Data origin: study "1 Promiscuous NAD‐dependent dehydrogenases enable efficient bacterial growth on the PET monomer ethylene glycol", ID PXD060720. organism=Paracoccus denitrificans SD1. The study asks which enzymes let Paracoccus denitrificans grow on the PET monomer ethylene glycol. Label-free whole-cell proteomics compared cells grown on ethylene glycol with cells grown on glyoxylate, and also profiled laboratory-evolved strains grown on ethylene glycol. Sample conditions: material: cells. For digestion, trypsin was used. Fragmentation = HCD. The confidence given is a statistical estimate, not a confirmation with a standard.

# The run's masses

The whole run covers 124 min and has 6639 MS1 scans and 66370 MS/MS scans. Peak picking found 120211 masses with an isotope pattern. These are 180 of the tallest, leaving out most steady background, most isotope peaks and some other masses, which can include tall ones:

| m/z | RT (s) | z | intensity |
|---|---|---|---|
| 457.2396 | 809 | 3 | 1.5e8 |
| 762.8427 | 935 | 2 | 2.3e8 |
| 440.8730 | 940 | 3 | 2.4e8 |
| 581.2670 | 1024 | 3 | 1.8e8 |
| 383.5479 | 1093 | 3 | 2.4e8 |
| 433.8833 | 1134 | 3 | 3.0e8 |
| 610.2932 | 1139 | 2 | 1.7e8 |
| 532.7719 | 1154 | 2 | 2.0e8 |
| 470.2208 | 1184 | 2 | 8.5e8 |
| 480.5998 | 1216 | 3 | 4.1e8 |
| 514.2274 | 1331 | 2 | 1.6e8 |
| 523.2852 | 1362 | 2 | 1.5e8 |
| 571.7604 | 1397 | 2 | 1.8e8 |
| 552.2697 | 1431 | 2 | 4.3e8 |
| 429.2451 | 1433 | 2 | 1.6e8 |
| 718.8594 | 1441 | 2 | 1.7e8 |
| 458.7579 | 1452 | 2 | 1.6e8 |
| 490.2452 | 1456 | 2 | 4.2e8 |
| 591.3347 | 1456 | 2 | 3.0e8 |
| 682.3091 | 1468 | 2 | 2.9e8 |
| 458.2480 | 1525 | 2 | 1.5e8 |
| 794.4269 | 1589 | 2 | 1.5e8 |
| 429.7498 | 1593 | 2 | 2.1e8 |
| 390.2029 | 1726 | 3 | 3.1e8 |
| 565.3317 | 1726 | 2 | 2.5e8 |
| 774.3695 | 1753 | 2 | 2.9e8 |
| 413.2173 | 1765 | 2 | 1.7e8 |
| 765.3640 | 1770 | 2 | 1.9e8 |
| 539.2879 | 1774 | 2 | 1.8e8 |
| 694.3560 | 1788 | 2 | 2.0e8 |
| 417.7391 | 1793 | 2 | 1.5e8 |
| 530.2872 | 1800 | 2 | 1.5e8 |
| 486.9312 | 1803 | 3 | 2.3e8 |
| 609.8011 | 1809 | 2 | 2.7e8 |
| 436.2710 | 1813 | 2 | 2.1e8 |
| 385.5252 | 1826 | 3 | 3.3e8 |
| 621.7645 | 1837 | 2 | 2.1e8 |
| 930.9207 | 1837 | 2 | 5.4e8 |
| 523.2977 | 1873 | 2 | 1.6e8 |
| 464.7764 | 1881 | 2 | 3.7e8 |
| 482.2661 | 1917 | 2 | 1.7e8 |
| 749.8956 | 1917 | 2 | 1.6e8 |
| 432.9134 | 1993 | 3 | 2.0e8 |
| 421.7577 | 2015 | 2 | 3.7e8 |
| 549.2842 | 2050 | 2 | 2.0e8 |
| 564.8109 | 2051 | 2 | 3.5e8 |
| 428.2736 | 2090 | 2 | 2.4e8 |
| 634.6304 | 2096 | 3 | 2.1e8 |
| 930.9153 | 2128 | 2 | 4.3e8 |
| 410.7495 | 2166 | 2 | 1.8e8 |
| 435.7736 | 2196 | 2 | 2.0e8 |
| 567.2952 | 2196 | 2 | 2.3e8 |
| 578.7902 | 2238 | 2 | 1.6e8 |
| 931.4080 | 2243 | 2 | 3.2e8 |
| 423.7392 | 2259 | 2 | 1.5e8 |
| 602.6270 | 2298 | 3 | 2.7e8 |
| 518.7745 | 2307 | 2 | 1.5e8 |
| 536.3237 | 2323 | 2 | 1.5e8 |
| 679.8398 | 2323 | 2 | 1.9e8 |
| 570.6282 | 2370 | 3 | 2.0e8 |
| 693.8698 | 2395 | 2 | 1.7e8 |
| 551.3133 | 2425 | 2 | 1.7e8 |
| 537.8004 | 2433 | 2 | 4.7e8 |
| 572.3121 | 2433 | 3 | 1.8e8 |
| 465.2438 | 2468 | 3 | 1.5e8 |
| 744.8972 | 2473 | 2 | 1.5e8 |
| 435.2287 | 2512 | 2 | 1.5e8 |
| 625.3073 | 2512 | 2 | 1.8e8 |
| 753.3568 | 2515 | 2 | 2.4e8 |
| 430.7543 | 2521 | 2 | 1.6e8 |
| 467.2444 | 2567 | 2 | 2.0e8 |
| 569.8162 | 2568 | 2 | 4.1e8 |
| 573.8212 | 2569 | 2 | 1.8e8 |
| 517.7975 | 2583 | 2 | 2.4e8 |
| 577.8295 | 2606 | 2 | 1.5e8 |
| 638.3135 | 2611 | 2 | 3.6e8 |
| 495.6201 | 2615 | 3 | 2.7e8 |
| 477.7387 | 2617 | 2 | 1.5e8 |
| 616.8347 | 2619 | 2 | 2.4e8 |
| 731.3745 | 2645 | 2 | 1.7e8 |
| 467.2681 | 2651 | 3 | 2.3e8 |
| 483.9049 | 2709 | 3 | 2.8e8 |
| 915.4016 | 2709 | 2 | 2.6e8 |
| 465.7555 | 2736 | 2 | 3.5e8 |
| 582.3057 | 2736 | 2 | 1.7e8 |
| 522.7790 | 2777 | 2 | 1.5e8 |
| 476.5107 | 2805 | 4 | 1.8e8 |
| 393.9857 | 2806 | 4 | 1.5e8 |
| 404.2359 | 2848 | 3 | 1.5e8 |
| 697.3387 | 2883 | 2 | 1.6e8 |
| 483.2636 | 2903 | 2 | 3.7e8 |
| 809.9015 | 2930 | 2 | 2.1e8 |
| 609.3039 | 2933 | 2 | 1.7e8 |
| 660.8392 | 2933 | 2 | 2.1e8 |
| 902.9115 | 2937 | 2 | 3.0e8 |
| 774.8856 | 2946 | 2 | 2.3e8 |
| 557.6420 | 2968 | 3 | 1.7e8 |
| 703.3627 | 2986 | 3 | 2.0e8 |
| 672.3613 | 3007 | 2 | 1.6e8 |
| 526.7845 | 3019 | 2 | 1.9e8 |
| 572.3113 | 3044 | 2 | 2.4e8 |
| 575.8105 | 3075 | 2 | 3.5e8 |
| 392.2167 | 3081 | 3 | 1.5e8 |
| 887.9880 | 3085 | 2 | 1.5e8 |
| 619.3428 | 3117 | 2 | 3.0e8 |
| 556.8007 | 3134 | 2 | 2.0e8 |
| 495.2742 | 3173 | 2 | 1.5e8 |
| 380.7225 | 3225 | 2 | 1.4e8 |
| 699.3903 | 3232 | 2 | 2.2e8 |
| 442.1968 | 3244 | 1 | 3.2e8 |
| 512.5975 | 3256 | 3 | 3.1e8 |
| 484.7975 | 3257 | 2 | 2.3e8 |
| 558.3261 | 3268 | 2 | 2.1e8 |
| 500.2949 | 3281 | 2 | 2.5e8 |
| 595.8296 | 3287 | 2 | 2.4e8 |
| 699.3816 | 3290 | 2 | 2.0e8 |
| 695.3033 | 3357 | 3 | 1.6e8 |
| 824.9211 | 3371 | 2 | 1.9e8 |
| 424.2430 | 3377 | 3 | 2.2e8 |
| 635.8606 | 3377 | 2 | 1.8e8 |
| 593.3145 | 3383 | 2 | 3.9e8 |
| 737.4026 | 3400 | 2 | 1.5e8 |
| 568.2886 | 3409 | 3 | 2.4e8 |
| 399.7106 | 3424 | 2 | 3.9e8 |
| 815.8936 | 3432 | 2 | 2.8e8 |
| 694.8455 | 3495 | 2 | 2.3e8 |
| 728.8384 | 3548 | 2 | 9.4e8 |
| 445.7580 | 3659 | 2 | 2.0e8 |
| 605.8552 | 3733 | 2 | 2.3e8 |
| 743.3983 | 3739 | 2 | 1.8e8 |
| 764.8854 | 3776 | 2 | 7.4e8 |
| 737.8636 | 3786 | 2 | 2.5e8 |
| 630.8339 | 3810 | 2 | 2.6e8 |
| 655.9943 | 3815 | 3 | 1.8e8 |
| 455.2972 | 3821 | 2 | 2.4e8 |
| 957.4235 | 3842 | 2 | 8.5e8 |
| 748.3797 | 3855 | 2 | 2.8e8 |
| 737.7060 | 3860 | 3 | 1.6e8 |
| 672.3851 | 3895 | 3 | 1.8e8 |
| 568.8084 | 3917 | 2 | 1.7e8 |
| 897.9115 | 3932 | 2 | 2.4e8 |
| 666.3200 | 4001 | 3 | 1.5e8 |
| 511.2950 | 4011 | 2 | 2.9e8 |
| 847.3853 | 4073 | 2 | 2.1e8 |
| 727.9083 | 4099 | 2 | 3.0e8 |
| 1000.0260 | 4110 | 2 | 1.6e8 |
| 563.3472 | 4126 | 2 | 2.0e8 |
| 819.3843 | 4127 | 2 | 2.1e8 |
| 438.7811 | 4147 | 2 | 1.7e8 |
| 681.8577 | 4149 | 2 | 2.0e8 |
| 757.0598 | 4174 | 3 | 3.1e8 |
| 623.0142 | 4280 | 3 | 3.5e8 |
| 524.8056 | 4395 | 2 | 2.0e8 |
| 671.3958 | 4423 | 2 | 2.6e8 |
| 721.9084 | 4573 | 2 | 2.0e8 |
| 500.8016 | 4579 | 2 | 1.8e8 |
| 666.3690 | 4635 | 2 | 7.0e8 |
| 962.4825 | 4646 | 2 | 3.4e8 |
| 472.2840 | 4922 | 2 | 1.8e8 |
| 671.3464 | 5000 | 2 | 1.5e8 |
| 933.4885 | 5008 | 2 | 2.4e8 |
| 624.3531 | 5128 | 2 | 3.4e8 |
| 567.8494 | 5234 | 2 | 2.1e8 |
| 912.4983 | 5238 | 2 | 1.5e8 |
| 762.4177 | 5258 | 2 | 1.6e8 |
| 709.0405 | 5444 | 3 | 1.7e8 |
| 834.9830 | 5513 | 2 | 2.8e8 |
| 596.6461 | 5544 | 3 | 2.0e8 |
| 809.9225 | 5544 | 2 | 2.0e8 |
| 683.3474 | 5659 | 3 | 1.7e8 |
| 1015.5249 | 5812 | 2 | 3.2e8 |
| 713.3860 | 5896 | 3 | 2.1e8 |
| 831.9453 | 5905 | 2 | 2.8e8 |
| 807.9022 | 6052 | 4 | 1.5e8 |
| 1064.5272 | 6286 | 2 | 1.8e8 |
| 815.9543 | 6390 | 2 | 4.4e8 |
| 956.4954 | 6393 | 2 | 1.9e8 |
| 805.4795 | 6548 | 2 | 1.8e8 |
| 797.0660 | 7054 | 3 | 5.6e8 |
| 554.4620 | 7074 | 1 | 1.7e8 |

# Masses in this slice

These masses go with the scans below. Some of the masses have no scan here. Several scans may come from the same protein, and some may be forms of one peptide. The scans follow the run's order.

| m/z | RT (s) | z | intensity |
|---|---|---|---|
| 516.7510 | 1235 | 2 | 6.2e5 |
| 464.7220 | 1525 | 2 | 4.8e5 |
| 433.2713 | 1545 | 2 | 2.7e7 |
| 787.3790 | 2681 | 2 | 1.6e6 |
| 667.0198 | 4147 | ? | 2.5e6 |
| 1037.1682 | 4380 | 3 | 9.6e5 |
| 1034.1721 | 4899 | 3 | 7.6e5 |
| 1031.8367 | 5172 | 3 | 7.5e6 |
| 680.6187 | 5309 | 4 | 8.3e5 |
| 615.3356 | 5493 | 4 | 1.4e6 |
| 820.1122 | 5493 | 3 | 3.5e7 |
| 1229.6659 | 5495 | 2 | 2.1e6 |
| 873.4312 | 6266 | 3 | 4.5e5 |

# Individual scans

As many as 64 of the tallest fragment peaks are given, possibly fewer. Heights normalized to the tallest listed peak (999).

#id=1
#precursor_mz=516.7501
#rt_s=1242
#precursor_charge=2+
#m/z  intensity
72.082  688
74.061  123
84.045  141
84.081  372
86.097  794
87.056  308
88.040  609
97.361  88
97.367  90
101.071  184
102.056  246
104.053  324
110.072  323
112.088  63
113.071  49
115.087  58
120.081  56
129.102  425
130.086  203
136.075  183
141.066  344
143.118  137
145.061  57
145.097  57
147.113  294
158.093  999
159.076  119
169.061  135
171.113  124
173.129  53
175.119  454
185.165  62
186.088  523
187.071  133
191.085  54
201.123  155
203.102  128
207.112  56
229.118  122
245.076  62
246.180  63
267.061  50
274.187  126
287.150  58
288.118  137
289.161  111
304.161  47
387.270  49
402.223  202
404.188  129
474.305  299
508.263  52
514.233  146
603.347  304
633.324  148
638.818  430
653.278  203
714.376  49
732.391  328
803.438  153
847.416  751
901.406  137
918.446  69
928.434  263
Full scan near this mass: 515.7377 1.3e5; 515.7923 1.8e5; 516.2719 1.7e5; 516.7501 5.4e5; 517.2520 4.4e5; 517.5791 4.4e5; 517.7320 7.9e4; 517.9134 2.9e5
Plausible peptides:
1. NADEESLVR (prob. 99%)
Fragment matches:
72.082 → imm V
84.045 → imm E-H2O
86.097 → imm L/I
87.056 → a1+
88.040 → imm D
102.056 → imm E
112.088 → imm R-NH3
158.093 → a2+
159.076 → internal AD-CO
169.061 → b2-NH3+
173.129 → internal SL-CO
175.119 → y1+
186.088 → b2+
187.071 → internal AD
201.123 → internal SL
245.076 → internal DE
274.187 → y2+
387.270 → y3+
474.305 → y4+
603.347 → y5+
714.376 → y6-H2O+
732.391 → y6+
847.416 → y7+
918.446 → y8+

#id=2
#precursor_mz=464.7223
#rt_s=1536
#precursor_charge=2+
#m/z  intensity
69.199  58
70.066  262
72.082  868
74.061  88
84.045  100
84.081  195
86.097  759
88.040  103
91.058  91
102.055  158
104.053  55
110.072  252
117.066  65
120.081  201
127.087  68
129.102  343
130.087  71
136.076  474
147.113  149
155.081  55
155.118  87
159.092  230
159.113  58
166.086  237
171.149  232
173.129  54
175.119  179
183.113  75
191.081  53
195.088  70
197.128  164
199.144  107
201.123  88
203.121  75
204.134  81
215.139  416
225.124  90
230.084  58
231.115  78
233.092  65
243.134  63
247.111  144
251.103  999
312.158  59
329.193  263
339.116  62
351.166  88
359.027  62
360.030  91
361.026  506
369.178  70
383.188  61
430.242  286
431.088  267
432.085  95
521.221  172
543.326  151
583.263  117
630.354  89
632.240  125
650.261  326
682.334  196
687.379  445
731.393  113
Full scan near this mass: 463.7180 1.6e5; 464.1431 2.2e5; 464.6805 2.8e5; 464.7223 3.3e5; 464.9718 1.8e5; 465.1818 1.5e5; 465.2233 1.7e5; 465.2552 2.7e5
Plausible peptides:
1. VM(+15.99)VMYGGR (prob. 90%)
Fragment matches:
72.082 → imm V
104.053 → imm M
136.076 → imm Y
175.119 → y1+
183.113 → b2-CH4SO+
247.111 → b2+
583.263 → y5+
682.334 → y6+
Probably co-isolated: ELGSITPGR, 2+, precursor 465.26. Ions: b2+ 243.134, y3+ 329.193, y4+ 430.242, y5+ 543.326, y6+ 630.354, y7+ 687.379

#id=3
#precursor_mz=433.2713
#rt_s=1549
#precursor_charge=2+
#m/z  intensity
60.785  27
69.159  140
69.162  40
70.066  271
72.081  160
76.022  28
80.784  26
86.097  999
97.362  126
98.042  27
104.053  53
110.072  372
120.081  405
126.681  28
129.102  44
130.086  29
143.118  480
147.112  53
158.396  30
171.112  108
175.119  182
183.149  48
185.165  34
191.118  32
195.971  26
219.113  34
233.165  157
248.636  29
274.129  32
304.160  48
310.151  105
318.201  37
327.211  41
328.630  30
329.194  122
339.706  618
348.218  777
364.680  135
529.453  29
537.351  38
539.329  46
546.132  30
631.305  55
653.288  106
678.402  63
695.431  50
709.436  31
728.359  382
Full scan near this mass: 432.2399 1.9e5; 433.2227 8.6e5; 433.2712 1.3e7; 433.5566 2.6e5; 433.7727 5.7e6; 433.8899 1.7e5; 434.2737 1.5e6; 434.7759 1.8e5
Plausible peptides: none found

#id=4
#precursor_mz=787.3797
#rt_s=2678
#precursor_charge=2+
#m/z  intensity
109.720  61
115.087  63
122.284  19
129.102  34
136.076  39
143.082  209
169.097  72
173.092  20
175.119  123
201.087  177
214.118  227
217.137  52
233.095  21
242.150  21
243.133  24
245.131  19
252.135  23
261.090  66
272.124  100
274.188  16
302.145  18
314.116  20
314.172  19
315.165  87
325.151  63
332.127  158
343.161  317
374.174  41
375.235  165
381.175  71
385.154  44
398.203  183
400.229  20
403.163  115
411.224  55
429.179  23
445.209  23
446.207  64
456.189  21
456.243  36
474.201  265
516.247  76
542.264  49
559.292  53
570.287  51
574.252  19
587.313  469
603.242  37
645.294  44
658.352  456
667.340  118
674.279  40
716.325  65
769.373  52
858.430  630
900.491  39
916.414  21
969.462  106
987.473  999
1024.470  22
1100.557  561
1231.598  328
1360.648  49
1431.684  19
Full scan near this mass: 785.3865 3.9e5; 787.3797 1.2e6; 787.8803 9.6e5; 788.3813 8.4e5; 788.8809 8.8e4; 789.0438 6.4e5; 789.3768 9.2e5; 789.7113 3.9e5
Plausible peptides:
1. AAAEMIEAEAPDTVR (prob. 99%)
Fragment matches:
115.087 → a2+
143.082 → b2+
169.097 → internal AP
173.092 → internal AE-CO
175.119 → y1+
201.087 → internal AE
214.118 → b3+
217.137 → internal MI-CO
233.095 → internal EM-CO
243.133 → internal IE
245.131 → internal MI
261.090 → internal EM
272.124 → internal AAE
274.188 → y2+
314.116 → internal AEM-H2O
314.172 → internal IEA
315.165 → a4+
325.151 → b4-H2O+
332.127 → internal AEM
343.161 → b4+
374.174 → internal EMI
375.235 → y3+
403.163 → internal AAEM
445.209 → internal AEMI
446.207 → a5+
456.189 → b5-H2O+
474.201 → b5+
542.264 → y10-NH3++
570.287 → y5-NH3+
587.313 → y5+
658.352 → y6+
716.325 → b7+
858.430 → y8+
916.414 → b9+
969.462 → y9-H2O+
987.473 → y9+
1100.557 → y10+
1231.598 → y11+
1360.648 → y12+
1431.684 → y13+

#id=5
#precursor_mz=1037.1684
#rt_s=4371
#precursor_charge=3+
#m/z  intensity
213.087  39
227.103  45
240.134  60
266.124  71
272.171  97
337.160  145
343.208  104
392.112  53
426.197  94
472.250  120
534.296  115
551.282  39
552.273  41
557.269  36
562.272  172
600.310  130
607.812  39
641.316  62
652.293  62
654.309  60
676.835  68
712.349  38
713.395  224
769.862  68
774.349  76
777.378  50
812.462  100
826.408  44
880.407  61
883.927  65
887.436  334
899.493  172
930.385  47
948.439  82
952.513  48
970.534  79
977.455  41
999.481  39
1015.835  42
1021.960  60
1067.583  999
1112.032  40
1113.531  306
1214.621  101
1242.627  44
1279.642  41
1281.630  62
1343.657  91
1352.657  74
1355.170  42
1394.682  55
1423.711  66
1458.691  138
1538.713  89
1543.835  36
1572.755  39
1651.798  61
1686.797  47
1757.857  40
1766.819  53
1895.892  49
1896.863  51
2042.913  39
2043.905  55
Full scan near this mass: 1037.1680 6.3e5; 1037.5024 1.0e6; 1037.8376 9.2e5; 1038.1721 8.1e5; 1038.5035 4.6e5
Plausible peptides:
1. AGHAPQPDLPEPAAADLDEM(+15.99)PASVLQEARP (prob. 99%)
Fragment matches:
213.087 → internal PD
227.103 → internal PE
240.134 → internal PAA
266.124 → b3+
272.171 → y2+
337.160 → b4+
343.208 → y3+
392.112 → internal DEM(+15.99)
426.197 → internal PAAAD
472.250 → y4+
534.296 → y10++
551.282 → internal PQPDL
557.269 → b11++
562.272 → b6+
600.310 → y5+
607.812 → y11++
641.316 → b13++
676.835 → b14++
712.349 → b15++
713.395 → y6+
769.862 → b16++
774.349 → b8+
777.378 → y14-H2O++
812.462 → y7+
826.408 → b17++
883.927 → b18++
887.436 → b9+
899.493 → y8+
948.439 → b19++
952.513 → y9-H2O+
970.534 → y9+
1015.835 → precursor-CH4SO+++
1021.960 → b20++
1067.583 → y10+
1112.032 → y21++
1113.531 → b11+
1214.621 → y11+
1281.630 → b13+
1343.657 → y12+
1352.657 → b14+
1394.682 → y13-CH4SO+
1423.711 → b15+
1458.691 → y13+
1538.713 → b16+
1651.798 → b17+
1686.797 → y15+
1757.857 → y16+
1766.819 → b18+
1895.892 → b19+
2042.913 → b20+
2043.905 → b20+ 13C

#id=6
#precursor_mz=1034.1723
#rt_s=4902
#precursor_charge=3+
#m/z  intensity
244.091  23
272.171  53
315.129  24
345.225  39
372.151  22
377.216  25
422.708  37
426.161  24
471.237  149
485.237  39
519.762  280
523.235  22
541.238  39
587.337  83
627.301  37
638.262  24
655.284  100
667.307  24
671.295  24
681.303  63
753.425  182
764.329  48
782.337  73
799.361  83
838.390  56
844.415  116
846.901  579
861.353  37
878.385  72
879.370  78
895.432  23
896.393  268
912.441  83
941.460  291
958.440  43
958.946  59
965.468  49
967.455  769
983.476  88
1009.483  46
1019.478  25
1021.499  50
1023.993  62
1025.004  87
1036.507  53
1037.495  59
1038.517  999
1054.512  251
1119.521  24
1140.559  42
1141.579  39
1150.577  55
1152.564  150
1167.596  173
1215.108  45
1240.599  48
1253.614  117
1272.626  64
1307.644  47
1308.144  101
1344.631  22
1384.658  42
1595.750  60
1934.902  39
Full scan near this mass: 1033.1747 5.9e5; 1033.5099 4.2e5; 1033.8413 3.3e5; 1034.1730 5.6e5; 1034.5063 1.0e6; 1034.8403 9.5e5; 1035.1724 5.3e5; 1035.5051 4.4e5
Plausible peptides:
1. LDQQGEQLAAIPGSPPNMTNPPPGCPFAPR (prob. 90%)
Fragment matches:
272.171 → y2+
315.129 → internal QGE
422.708 → y8++
471.237 → y9++
485.237 → b4+
519.762 → y10++
587.337 → y5+
627.301 → y12++
655.284 → internal PPNMTN
671.295 → b6+
782.337 → b7-NH3+
799.361 → b7+
838.390 → y16-NH3++
844.415 → y8+
846.901 → y16++
895.432 → b8-NH3+
912.441 → b8+
941.460 → y9+
958.440 → y19-H2O++
958.946 → y19-NH3++
965.468 → b9-H2O+
967.455 → y19++
983.476 → b9+
1021.499 → y10-NH3+
1023.993 → y20++
1036.507 → b10-H2O+
1037.495 → b10-NH3+
1038.517 → y10+
1054.512 → b10+
1150.577 → b11-NH3+
1152.564 → y11+
1167.596 → b11+
1253.614 → y12+
1384.658 → y13+
1595.750 → y15+
Probably co-isolated: DGAQLADFSGRPQPGDVFEEQVPPVDLGR, 3+, precursor 1032.84. Ions: b3+ 244.091, y3+ 345.225, b4+ 372.151, y7+ 753.425

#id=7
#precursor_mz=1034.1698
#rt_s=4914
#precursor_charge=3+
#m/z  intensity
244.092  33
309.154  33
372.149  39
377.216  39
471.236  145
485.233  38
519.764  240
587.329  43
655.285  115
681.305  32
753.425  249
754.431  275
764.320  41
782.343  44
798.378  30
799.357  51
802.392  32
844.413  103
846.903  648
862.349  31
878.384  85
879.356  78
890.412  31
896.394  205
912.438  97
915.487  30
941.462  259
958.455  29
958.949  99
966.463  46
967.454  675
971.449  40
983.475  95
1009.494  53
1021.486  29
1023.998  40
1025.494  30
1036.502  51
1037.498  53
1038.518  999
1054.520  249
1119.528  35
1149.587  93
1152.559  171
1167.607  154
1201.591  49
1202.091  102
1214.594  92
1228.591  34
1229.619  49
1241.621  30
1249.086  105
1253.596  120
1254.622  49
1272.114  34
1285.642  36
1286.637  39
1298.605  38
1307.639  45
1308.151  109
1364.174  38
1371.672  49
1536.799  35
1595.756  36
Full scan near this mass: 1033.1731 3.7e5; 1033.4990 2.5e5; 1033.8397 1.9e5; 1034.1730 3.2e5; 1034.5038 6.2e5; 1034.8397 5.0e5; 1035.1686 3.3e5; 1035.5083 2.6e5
Same precursor as scan 6 and at about the same time. The peaks in common include that scan's y10+, y10++, y11+, y12+, y15+, y16++, y19++ and y20++.
Plausible peptides:
1. LDQQGEQLAAIPGSPPNMTNPPPGCPFAPR (prob. 90%)
Fragment matches:
244.092 → internal DQ
309.154 → internal PPN
372.149 → internal DQQ
471.236 → y9++
485.233 → b4+
519.764 → y10++
587.329 → y5+
655.285 → internal PPNMTN
782.343 → b7-NH3+
798.378 → y15++
799.357 → b7+
844.413 → y8+
846.903 → y16++
890.412 → y17++
912.438 → b8+
941.462 → y9+
958.455 → y19-H2O++
958.949 → y19-NH3++
966.463 → b9-NH3+
967.454 → y19++
983.475 → b9+
1021.486 → y10-NH3+
1023.998 → y20++
1036.502 → b10-H2O+
1037.498 → b10-NH3+
1038.518 → y10+
1054.520 → b10+
1149.587 → b11-H2O+
1152.559 → y11+
1167.607 → b11+
1253.596 → y12+
1364.174 → y27-NH3++
1595.756 → y15+

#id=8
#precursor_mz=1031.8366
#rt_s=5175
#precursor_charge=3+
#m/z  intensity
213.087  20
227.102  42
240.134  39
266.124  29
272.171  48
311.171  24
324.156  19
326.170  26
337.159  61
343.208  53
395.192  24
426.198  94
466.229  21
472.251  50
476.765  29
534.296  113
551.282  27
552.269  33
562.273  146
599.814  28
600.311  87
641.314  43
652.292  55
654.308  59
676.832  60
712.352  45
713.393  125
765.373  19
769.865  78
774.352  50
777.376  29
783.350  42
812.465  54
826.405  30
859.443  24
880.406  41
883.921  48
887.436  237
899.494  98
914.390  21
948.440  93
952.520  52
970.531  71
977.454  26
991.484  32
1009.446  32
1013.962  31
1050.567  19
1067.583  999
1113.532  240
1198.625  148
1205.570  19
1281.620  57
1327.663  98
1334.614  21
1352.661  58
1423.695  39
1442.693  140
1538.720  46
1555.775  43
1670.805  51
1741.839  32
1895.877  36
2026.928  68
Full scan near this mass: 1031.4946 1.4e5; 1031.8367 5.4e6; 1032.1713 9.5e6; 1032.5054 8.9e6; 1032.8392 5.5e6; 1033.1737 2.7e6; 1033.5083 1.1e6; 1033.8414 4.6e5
Against scan 5, this peptide measures about 16.00 Da lighter. The peaks in common include that scan's y4+, y5+, y6+, y7+, y8+, y9+, y10+ and y10++. Moved by the same mass, divided by the ion's charge: scan 5's b20+ to 2026.928, b20++ to 1013.962, y11+ to 1198.625, y11++ to 599.814, y12+ to 1327.663.
Plausible peptides:
1. AGHAPQPDLPEPAAADLDEMPASVLQEARP (prob. 99%)
Fragment matches:
213.087 → internal PD
227.102 → internal PE
240.134 → internal PAA
266.124 → b3+
272.171 → y2+
311.171 → internal PAAA
324.156 → internal PEP
326.170 → internal PDL
337.159 → b4+
343.208 → y3+
395.192 → internal PEPA
426.198 → internal PAAAD
466.229 → internal PEPAA
472.251 → y4+
476.765 → y9-H2O++
534.296 → y10++
551.282 → internal PQPDL
552.269 → internal PDLPE
562.273 → b6+
599.814 → y11++
600.311 → y5+
641.314 → b13++
676.832 → b14++
712.352 → b15++
713.393 → y6+
769.865 → b16++
774.352 → b8+
812.465 → y7+
826.405 → b17++
859.443 → a9+
883.921 → b18++
887.436 → b9+
899.494 → y8+
948.440 → b19++
952.520 → y9-H2O+
970.531 → y9+
1013.962 → b20++
1067.583 → y10+
1113.532 → b11+
1198.625 → y11+
1281.620 → b13+
1327.663 → y12+
1352.661 → b14+
1423.695 → b15+
1442.693 → y13+
1538.720 → b16+
1555.775 → y14+
1670.805 → y15+
1741.839 → y16+
1895.877 → b19+
2026.928 → b20+

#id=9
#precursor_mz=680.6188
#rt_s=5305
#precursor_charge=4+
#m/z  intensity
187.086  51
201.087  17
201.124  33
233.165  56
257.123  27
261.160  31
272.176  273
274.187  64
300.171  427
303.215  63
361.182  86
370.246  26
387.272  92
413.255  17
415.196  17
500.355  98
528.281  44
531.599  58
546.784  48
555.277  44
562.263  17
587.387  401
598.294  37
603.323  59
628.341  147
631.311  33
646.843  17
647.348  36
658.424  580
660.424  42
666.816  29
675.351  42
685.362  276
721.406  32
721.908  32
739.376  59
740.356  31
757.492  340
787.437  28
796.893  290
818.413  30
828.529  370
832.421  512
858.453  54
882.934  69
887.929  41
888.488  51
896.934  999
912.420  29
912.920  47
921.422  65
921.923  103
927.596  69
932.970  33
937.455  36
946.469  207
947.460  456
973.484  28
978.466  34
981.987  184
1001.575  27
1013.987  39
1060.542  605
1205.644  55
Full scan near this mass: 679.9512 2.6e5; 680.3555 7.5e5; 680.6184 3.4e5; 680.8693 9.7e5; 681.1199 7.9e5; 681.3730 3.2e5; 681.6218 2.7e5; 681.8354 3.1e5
Plausible peptides:
1. LFADRPASPHLSGQDAEVAVASLLVR (prob. 99%)
Fragment matches:
201.087 → internal AE
201.124 → internal LS
233.165 → a2+
261.160 → b2+
274.187 → y2+
370.246 → y3-NH3+
387.272 → y3+
500.355 → y4+
531.599 → b15+++
546.784 → b10++
555.277 → b16+++
587.387 → y5+
598.294 → b17+++
603.323 → b5+
631.311 → b18+++
646.843 → b12++
658.424 → y6+
675.351 → b13++
739.376 → b14++
757.492 → y7+
796.893 → b15++
828.529 → y8+
832.421 → b16++
858.453 → b8+
887.929 → b17-H2O++
896.934 → b17++
927.596 → y9+
937.455 → b18-H2O++
946.469 → b18++
973.484 → b19-NH3++
981.987 → b19++
1205.644 → b11+

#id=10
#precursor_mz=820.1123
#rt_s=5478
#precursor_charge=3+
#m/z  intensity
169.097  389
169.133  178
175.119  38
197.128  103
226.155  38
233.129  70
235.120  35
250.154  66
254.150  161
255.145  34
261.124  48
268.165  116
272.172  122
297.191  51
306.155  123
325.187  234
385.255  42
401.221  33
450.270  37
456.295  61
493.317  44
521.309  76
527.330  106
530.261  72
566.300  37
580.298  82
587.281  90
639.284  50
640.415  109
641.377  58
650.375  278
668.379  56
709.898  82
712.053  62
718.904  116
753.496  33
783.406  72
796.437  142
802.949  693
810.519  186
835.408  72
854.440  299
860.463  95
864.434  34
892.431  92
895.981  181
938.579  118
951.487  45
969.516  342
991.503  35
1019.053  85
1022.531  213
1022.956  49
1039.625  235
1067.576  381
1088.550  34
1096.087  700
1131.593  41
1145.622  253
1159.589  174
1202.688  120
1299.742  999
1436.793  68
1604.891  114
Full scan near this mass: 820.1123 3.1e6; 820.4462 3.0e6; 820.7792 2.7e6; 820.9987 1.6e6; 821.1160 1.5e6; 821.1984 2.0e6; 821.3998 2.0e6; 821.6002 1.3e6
Plausible peptides:
1. APVGPVFADPAHPYTQGLLAAIPR (prob. 99%)
Fragment matches:
169.097 → b2+
169.133 → internal PV-CO
175.119 → y1+
197.128 → internal PV
233.129 → internal PY-CO
235.120 → internal HP
250.154 → b3-H2O+
254.150 → internal PVG
255.145 → y2-NH3+
261.124 → internal PY
268.165 → b3+
272.172 → y2+
297.191 → a4+
306.155 → internal PAH
325.187 → b4+
385.255 → y3+
401.221 → internal GPVF
450.270 → internal PVGPV
456.295 → y4+
493.317 → a6+
521.309 → b6+
527.330 → y5+
530.261 → internal PVFAD
580.298 → b12++
640.415 → y6+
650.375 → y12++
668.379 → b7+
709.898 → y13-H2O++
718.904 → y13++
753.496 → y7+
796.437 → y23+++
802.949 → y15++
810.519 → y8+
854.440 → b9+
860.463 → y16++
895.981 → y17++
938.579 → y9+
951.487 → b10+
969.516 → y18++
1019.053 → y19++
1022.531 → b11+
1039.625 → y10+
1067.576 → y20++
1096.087 → y21++
1131.593 → a12+
1145.622 → y22++
1159.589 → b12+
1202.688 → y11+
1299.742 → y12+
1436.793 → y13+
1604.891 → y15+

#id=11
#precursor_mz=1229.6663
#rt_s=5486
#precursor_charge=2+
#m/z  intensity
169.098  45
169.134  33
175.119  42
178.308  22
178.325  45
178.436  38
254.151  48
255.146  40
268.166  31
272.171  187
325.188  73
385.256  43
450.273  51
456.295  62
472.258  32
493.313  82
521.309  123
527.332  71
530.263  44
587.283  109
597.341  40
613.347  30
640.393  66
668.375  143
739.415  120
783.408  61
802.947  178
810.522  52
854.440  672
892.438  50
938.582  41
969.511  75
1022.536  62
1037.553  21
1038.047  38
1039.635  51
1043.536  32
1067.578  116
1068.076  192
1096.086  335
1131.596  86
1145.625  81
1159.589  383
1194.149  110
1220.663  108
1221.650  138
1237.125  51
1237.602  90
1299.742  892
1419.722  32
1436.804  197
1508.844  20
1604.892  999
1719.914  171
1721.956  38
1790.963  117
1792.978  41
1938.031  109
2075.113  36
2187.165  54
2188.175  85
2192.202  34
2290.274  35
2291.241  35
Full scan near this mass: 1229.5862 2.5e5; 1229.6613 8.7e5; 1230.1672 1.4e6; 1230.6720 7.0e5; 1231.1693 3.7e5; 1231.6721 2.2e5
The same neutral mass as scan 10, at another charge and at about the same time. Recurring here: scan 10's y12+, y13+, y15+, y15++, y18++, y20++, y21++ and y22++.
Plausible peptides:
1. APVGPVFADPAHPYTQGLLAAIPR (prob. 99%)
Fragment matches:
169.098 → b2+
175.119 → y1+
254.151 → internal PVG
255.146 → y2-NH3+
268.166 → b3+
272.171 → y2+
325.188 → b4+
385.256 → y3+
450.273 → internal PVGPV
456.295 → y4+
493.313 → a6+
521.309 → b6+
527.332 → y5+
530.263 → internal PVFAD
597.341 → internal PVGPVF
668.375 → b7+
739.415 → b8+
802.947 → y15++
810.522 → y8+
854.440 → b9+
938.582 → y9+
969.511 → y18++
1022.536 → b11+
1037.553 → b21++
1038.047 → b21++ 13C
1039.635 → y10+
1067.578 → y20++
1068.076 → y20++ 13C
1096.086 → y21++
1131.596 → a12+
1145.625 → y22++
1159.589 → b12+
1194.149 → y23++
1220.663 → precursor-H2O++
1299.742 → y12+
1419.722 → b14+
1436.804 → y13+
1604.892 → y15+
1719.914 → y16+
1790.963 → y17+
1938.031 → y18+
2187.165 → b22+
2188.175 → b22+ 13C

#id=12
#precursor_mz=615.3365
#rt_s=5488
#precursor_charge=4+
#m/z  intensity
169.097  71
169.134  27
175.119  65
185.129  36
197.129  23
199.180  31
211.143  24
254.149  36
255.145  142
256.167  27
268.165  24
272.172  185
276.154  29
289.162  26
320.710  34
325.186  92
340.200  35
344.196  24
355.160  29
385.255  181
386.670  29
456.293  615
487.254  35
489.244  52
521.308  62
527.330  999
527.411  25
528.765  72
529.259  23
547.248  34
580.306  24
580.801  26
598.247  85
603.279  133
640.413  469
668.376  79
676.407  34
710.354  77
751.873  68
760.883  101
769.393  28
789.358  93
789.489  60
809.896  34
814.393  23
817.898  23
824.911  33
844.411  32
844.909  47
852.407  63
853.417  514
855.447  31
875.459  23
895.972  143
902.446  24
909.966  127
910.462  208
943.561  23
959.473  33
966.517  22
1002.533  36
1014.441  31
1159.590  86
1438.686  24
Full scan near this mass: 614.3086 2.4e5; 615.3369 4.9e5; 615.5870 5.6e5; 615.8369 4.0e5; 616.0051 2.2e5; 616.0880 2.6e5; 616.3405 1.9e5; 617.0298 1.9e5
The same neutral mass as scan 11, at another charge and at about the same time. Recurring here: scan 11's b6+, b7+, b12+, y1+, y2+, y3+, y4+ and y5+.
Plausible peptides:
1. APVGPVFADPAHPYTQGLLAAIPR (prob. 99%)
Fragment matches:
169.097 → b2+
169.134 → internal PV-CO
175.119 → y1+
185.129 → internal LA
197.129 → internal PV
211.143 → internal IP
254.149 → internal PVG
255.145 → y2-NH3+
256.167 → internal LAA
268.165 → b3+
272.172 → y2+
320.710 → y6++
325.186 → b4+
344.196 → internal PVF
355.160 → internal ADPA
385.255 → y3+
456.293 → y4+
521.308 → b6+
527.330 → y5+
547.248 → internal PYTQG
580.306 → b12++
640.413 → y6+
668.376 → b7+
710.354 → b14++
751.873 → b15-H2O++
760.883 → b15++
824.911 → b16++
844.411 → b17-H2O++
844.909 → b17-NH3++
853.417 → b17++
895.972 → y17++
909.966 → b18++
910.462 → b18++ 13C
1159.590 → b12+

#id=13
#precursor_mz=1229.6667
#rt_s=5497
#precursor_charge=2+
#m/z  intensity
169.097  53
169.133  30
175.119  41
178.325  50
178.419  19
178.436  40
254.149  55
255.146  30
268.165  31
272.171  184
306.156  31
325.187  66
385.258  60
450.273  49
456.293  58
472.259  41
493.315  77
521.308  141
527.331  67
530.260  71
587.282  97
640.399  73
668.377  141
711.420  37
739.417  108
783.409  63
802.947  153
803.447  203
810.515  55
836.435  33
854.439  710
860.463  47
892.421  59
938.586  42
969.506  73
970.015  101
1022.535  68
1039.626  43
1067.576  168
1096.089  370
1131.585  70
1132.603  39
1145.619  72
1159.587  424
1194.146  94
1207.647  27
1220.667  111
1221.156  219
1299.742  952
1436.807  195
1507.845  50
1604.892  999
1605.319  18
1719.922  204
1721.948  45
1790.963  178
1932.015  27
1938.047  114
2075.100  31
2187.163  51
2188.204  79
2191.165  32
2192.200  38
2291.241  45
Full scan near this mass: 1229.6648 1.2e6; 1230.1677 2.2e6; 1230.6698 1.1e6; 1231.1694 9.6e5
Same precursor as scan 11 and at about the same time. Recurring here: that scan's y15++, y16+, y17+, y18++, y20++, y21++, y22++ and y23++.
Plausible peptides:
1. APVGPVFADPAHPYTQGLLAAIPR (prob. 99%)
Fragment matches:
169.097 → b2+
175.119 → y1+
254.149 → internal PVG
255.146 → y2-NH3+
268.165 → b3+
272.171 → y2+
306.156 → internal PAH
325.187 → b4+
385.258 → y3+
450.273 → internal PVGPV
456.293 → y4+
493.315 → a6+
521.308 → b6+
527.331 → y5+
530.260 → internal PVFAD
668.377 → b7+
711.420 → a8+
739.417 → b8+
802.947 → y15++
803.447 → y15++ 13C
810.515 → y8+
836.435 → b9-H2O+
854.439 → b9+
860.463 → y16++
938.586 → y9+
969.506 → y18++
970.015 → y18++ 13C
1022.535 → b11+
1039.626 → y10+
1067.576 → y20++
1096.089 → y21++
1145.619 → y22++
1159.587 → b12+
1194.146 → y23++
1220.667 → precursor-H2O++
1221.156 → precursor-NH3++
1299.742 → y12+
1436.807 → y13+
1507.845 → y14+
1604.892 → y15+
1719.922 → y16+
1790.963 → y17+
1932.015 → b19+
2187.163 → b22+
2191.165 → y21+

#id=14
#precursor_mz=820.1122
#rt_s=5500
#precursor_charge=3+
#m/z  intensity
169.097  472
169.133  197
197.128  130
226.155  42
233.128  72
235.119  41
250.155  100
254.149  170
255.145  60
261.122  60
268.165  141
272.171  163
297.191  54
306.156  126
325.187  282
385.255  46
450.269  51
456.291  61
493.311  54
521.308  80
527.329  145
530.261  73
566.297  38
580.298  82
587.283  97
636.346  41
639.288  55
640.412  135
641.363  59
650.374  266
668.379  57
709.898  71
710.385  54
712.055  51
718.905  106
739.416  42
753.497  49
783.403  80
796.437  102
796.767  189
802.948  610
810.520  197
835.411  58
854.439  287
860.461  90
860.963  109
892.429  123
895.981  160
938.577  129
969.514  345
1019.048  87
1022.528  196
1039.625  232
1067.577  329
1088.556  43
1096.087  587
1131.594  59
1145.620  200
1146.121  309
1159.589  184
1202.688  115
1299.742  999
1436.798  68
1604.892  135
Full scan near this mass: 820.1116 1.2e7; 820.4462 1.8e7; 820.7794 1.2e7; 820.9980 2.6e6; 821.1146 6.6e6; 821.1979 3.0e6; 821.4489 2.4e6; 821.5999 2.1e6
Same precursor as scan 10 and at about the same time. Shared peaks include that scan's y16++, y17++, y18++, y19++, y20++, y21++, y22++ and y23+++.
Plausible peptides:
1. APVGPVFADPAHPYTQGLLAAIPR (prob. 99%)
Fragment matches:
169.097 → b2+
169.133 → internal PV-CO
197.128 → internal PV
233.128 → internal PY-CO
235.119 → internal HP
250.155 → b3-H2O+
254.149 → internal PVG
255.145 → y2-NH3+
261.122 → internal PY
268.165 → b3+
272.171 → y2+
297.191 → a4+
306.156 → internal PAH
325.187 → b4+
385.255 → y3+
450.269 → internal PVGPV
456.291 → y4+
493.311 → a6+
521.308 → b6+
527.329 → y5+
530.261 → internal PVFAD
580.298 → b12++
640.412 → y6+
641.363 → y12-H2O++
650.374 → y12++
668.379 → b7+
709.898 → y13-H2O++
710.385 → y13-NH3++
718.905 → y13++
739.416 → b8+
753.497 → y7+
796.437 → y23+++
796.767 → y23+++ 13C
802.948 → y15++
810.520 → y8+
854.439 → b9+
860.461 → y16++
860.963 → y16++ 13C
895.981 → y17++
938.577 → y9+
969.514 → y18++
1019.048 → y19++
1022.528 → b11+
1039.625 → y10+
1067.577 → y20++
1096.087 → y21++
1131.594 → a12+
1145.620 → y22++
1146.121 → y22++ 13C
1159.589 → b12+
1202.688 → y11+
1299.742 → y12+
1436.798 → y13+
1604.892 → y15+

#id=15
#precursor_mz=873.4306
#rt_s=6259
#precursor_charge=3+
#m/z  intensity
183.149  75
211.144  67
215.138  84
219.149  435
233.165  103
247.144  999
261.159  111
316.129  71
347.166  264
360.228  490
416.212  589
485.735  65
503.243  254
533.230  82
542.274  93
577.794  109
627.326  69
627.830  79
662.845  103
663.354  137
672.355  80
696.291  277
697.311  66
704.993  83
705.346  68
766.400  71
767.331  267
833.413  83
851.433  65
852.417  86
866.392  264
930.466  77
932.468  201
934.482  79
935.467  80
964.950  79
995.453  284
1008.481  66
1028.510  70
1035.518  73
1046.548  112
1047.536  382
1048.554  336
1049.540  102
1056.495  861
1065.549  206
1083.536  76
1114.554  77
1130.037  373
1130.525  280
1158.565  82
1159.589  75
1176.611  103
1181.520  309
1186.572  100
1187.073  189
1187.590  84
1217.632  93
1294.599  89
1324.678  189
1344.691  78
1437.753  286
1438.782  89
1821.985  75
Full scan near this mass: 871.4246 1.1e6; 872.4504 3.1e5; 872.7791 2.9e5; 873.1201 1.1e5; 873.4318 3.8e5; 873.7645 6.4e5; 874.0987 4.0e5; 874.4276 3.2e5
Plausible peptides:
1. VDLQDRQDIVAALWEVAYADGDR (prob. 99%)
Fragment matches:
347.166 → y3+
485.735 → b8++
533.230 → y5+
542.274 → b9++
627.326 → b11++
627.830 → b11++ 13C
662.845 → b12++
696.291 → y6+
767.331 → y7+
866.392 → y8+
995.453 → y9+
1083.536 → b9+
1181.520 → y10+
1294.599 → y11+
1324.678 → b12+
1437.753 → b13+

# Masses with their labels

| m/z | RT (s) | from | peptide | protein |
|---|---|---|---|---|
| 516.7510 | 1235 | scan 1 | NADEESLVR | Co-chaperone DjlA N-terminal domain-containing protein (A1B8D0) |
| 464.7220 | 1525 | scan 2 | VM(+15.99)VMYGGR | Oligopeptide/dipeptide ABC transporter, ATPase subunit (A1B1N6) |
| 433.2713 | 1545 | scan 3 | unknown | - |
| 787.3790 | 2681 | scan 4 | AAAEMIEAEAPDTVR | Co-chaperone DjlA N-terminal domain-containing protein (A1B8D0) |
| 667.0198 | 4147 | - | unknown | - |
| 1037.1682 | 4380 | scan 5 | AGHAPQPDLPEPAAADLDEM(+15.99)PASVLQEARP | Oligopeptide/dipeptide ABC transporter, ATPase subunit (A1B1N6) |
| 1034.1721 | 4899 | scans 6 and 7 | LDQQGEQLAAIPGSPPNMTNPPPGCPFAPR | Oligopeptide/dipeptide ABC transporter, ATPase subunit (A1B1N6) |
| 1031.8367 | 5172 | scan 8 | AGHAPQPDLPEPAAADLDEMPASVLQEARP | Oligopeptide/dipeptide ABC transporter, ATPase subunit (A1B1N6) |
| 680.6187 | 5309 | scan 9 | LFADRPASPHLSGQDAEVAVASLLVR | Co-chaperone DjlA N-terminal domain-containing protein (A1B8D0) |
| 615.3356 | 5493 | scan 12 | APVGPVFADPAHPYTQGLLAAIPR | Oligopeptide/dipeptide ABC transporter, ATPase subunit (A1B1N6) |
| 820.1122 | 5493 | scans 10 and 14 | APVGPVFADPAHPYTQGLLAAIPR | Oligopeptide/dipeptide ABC transporter, ATPase subunit (A1B1N6) |
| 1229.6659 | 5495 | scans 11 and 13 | APVGPVFADPAHPYTQGLLAAIPR | Oligopeptide/dipeptide ABC transporter, ATPase subunit (A1B1N6) |
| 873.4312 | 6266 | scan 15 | VDLQDRQDIVAALWEVAYADGDR | Co-chaperone DjlA N-terminal domain-containing protein (A1B8D0) |

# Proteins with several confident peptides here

- Scans 1, 4, 9 and 15: 4 peptides of Co-chaperone DjlA N-terminal domain-containing protein (Pden_3707, A1B8D0). These scans cover residues 9-34, 70-84 and 93-124 of its 153 residues.
- Scans 2, 5, 6, 7, 8, 10, 11, 12, 13 and 14: 4 peptides of Oligopeptide/dipeptide ABC transporter, ATPase subunit (Pden_1325, A1B1N6). These scans cover residues 223-230, 235-288 and 322-351 of its 351 residues.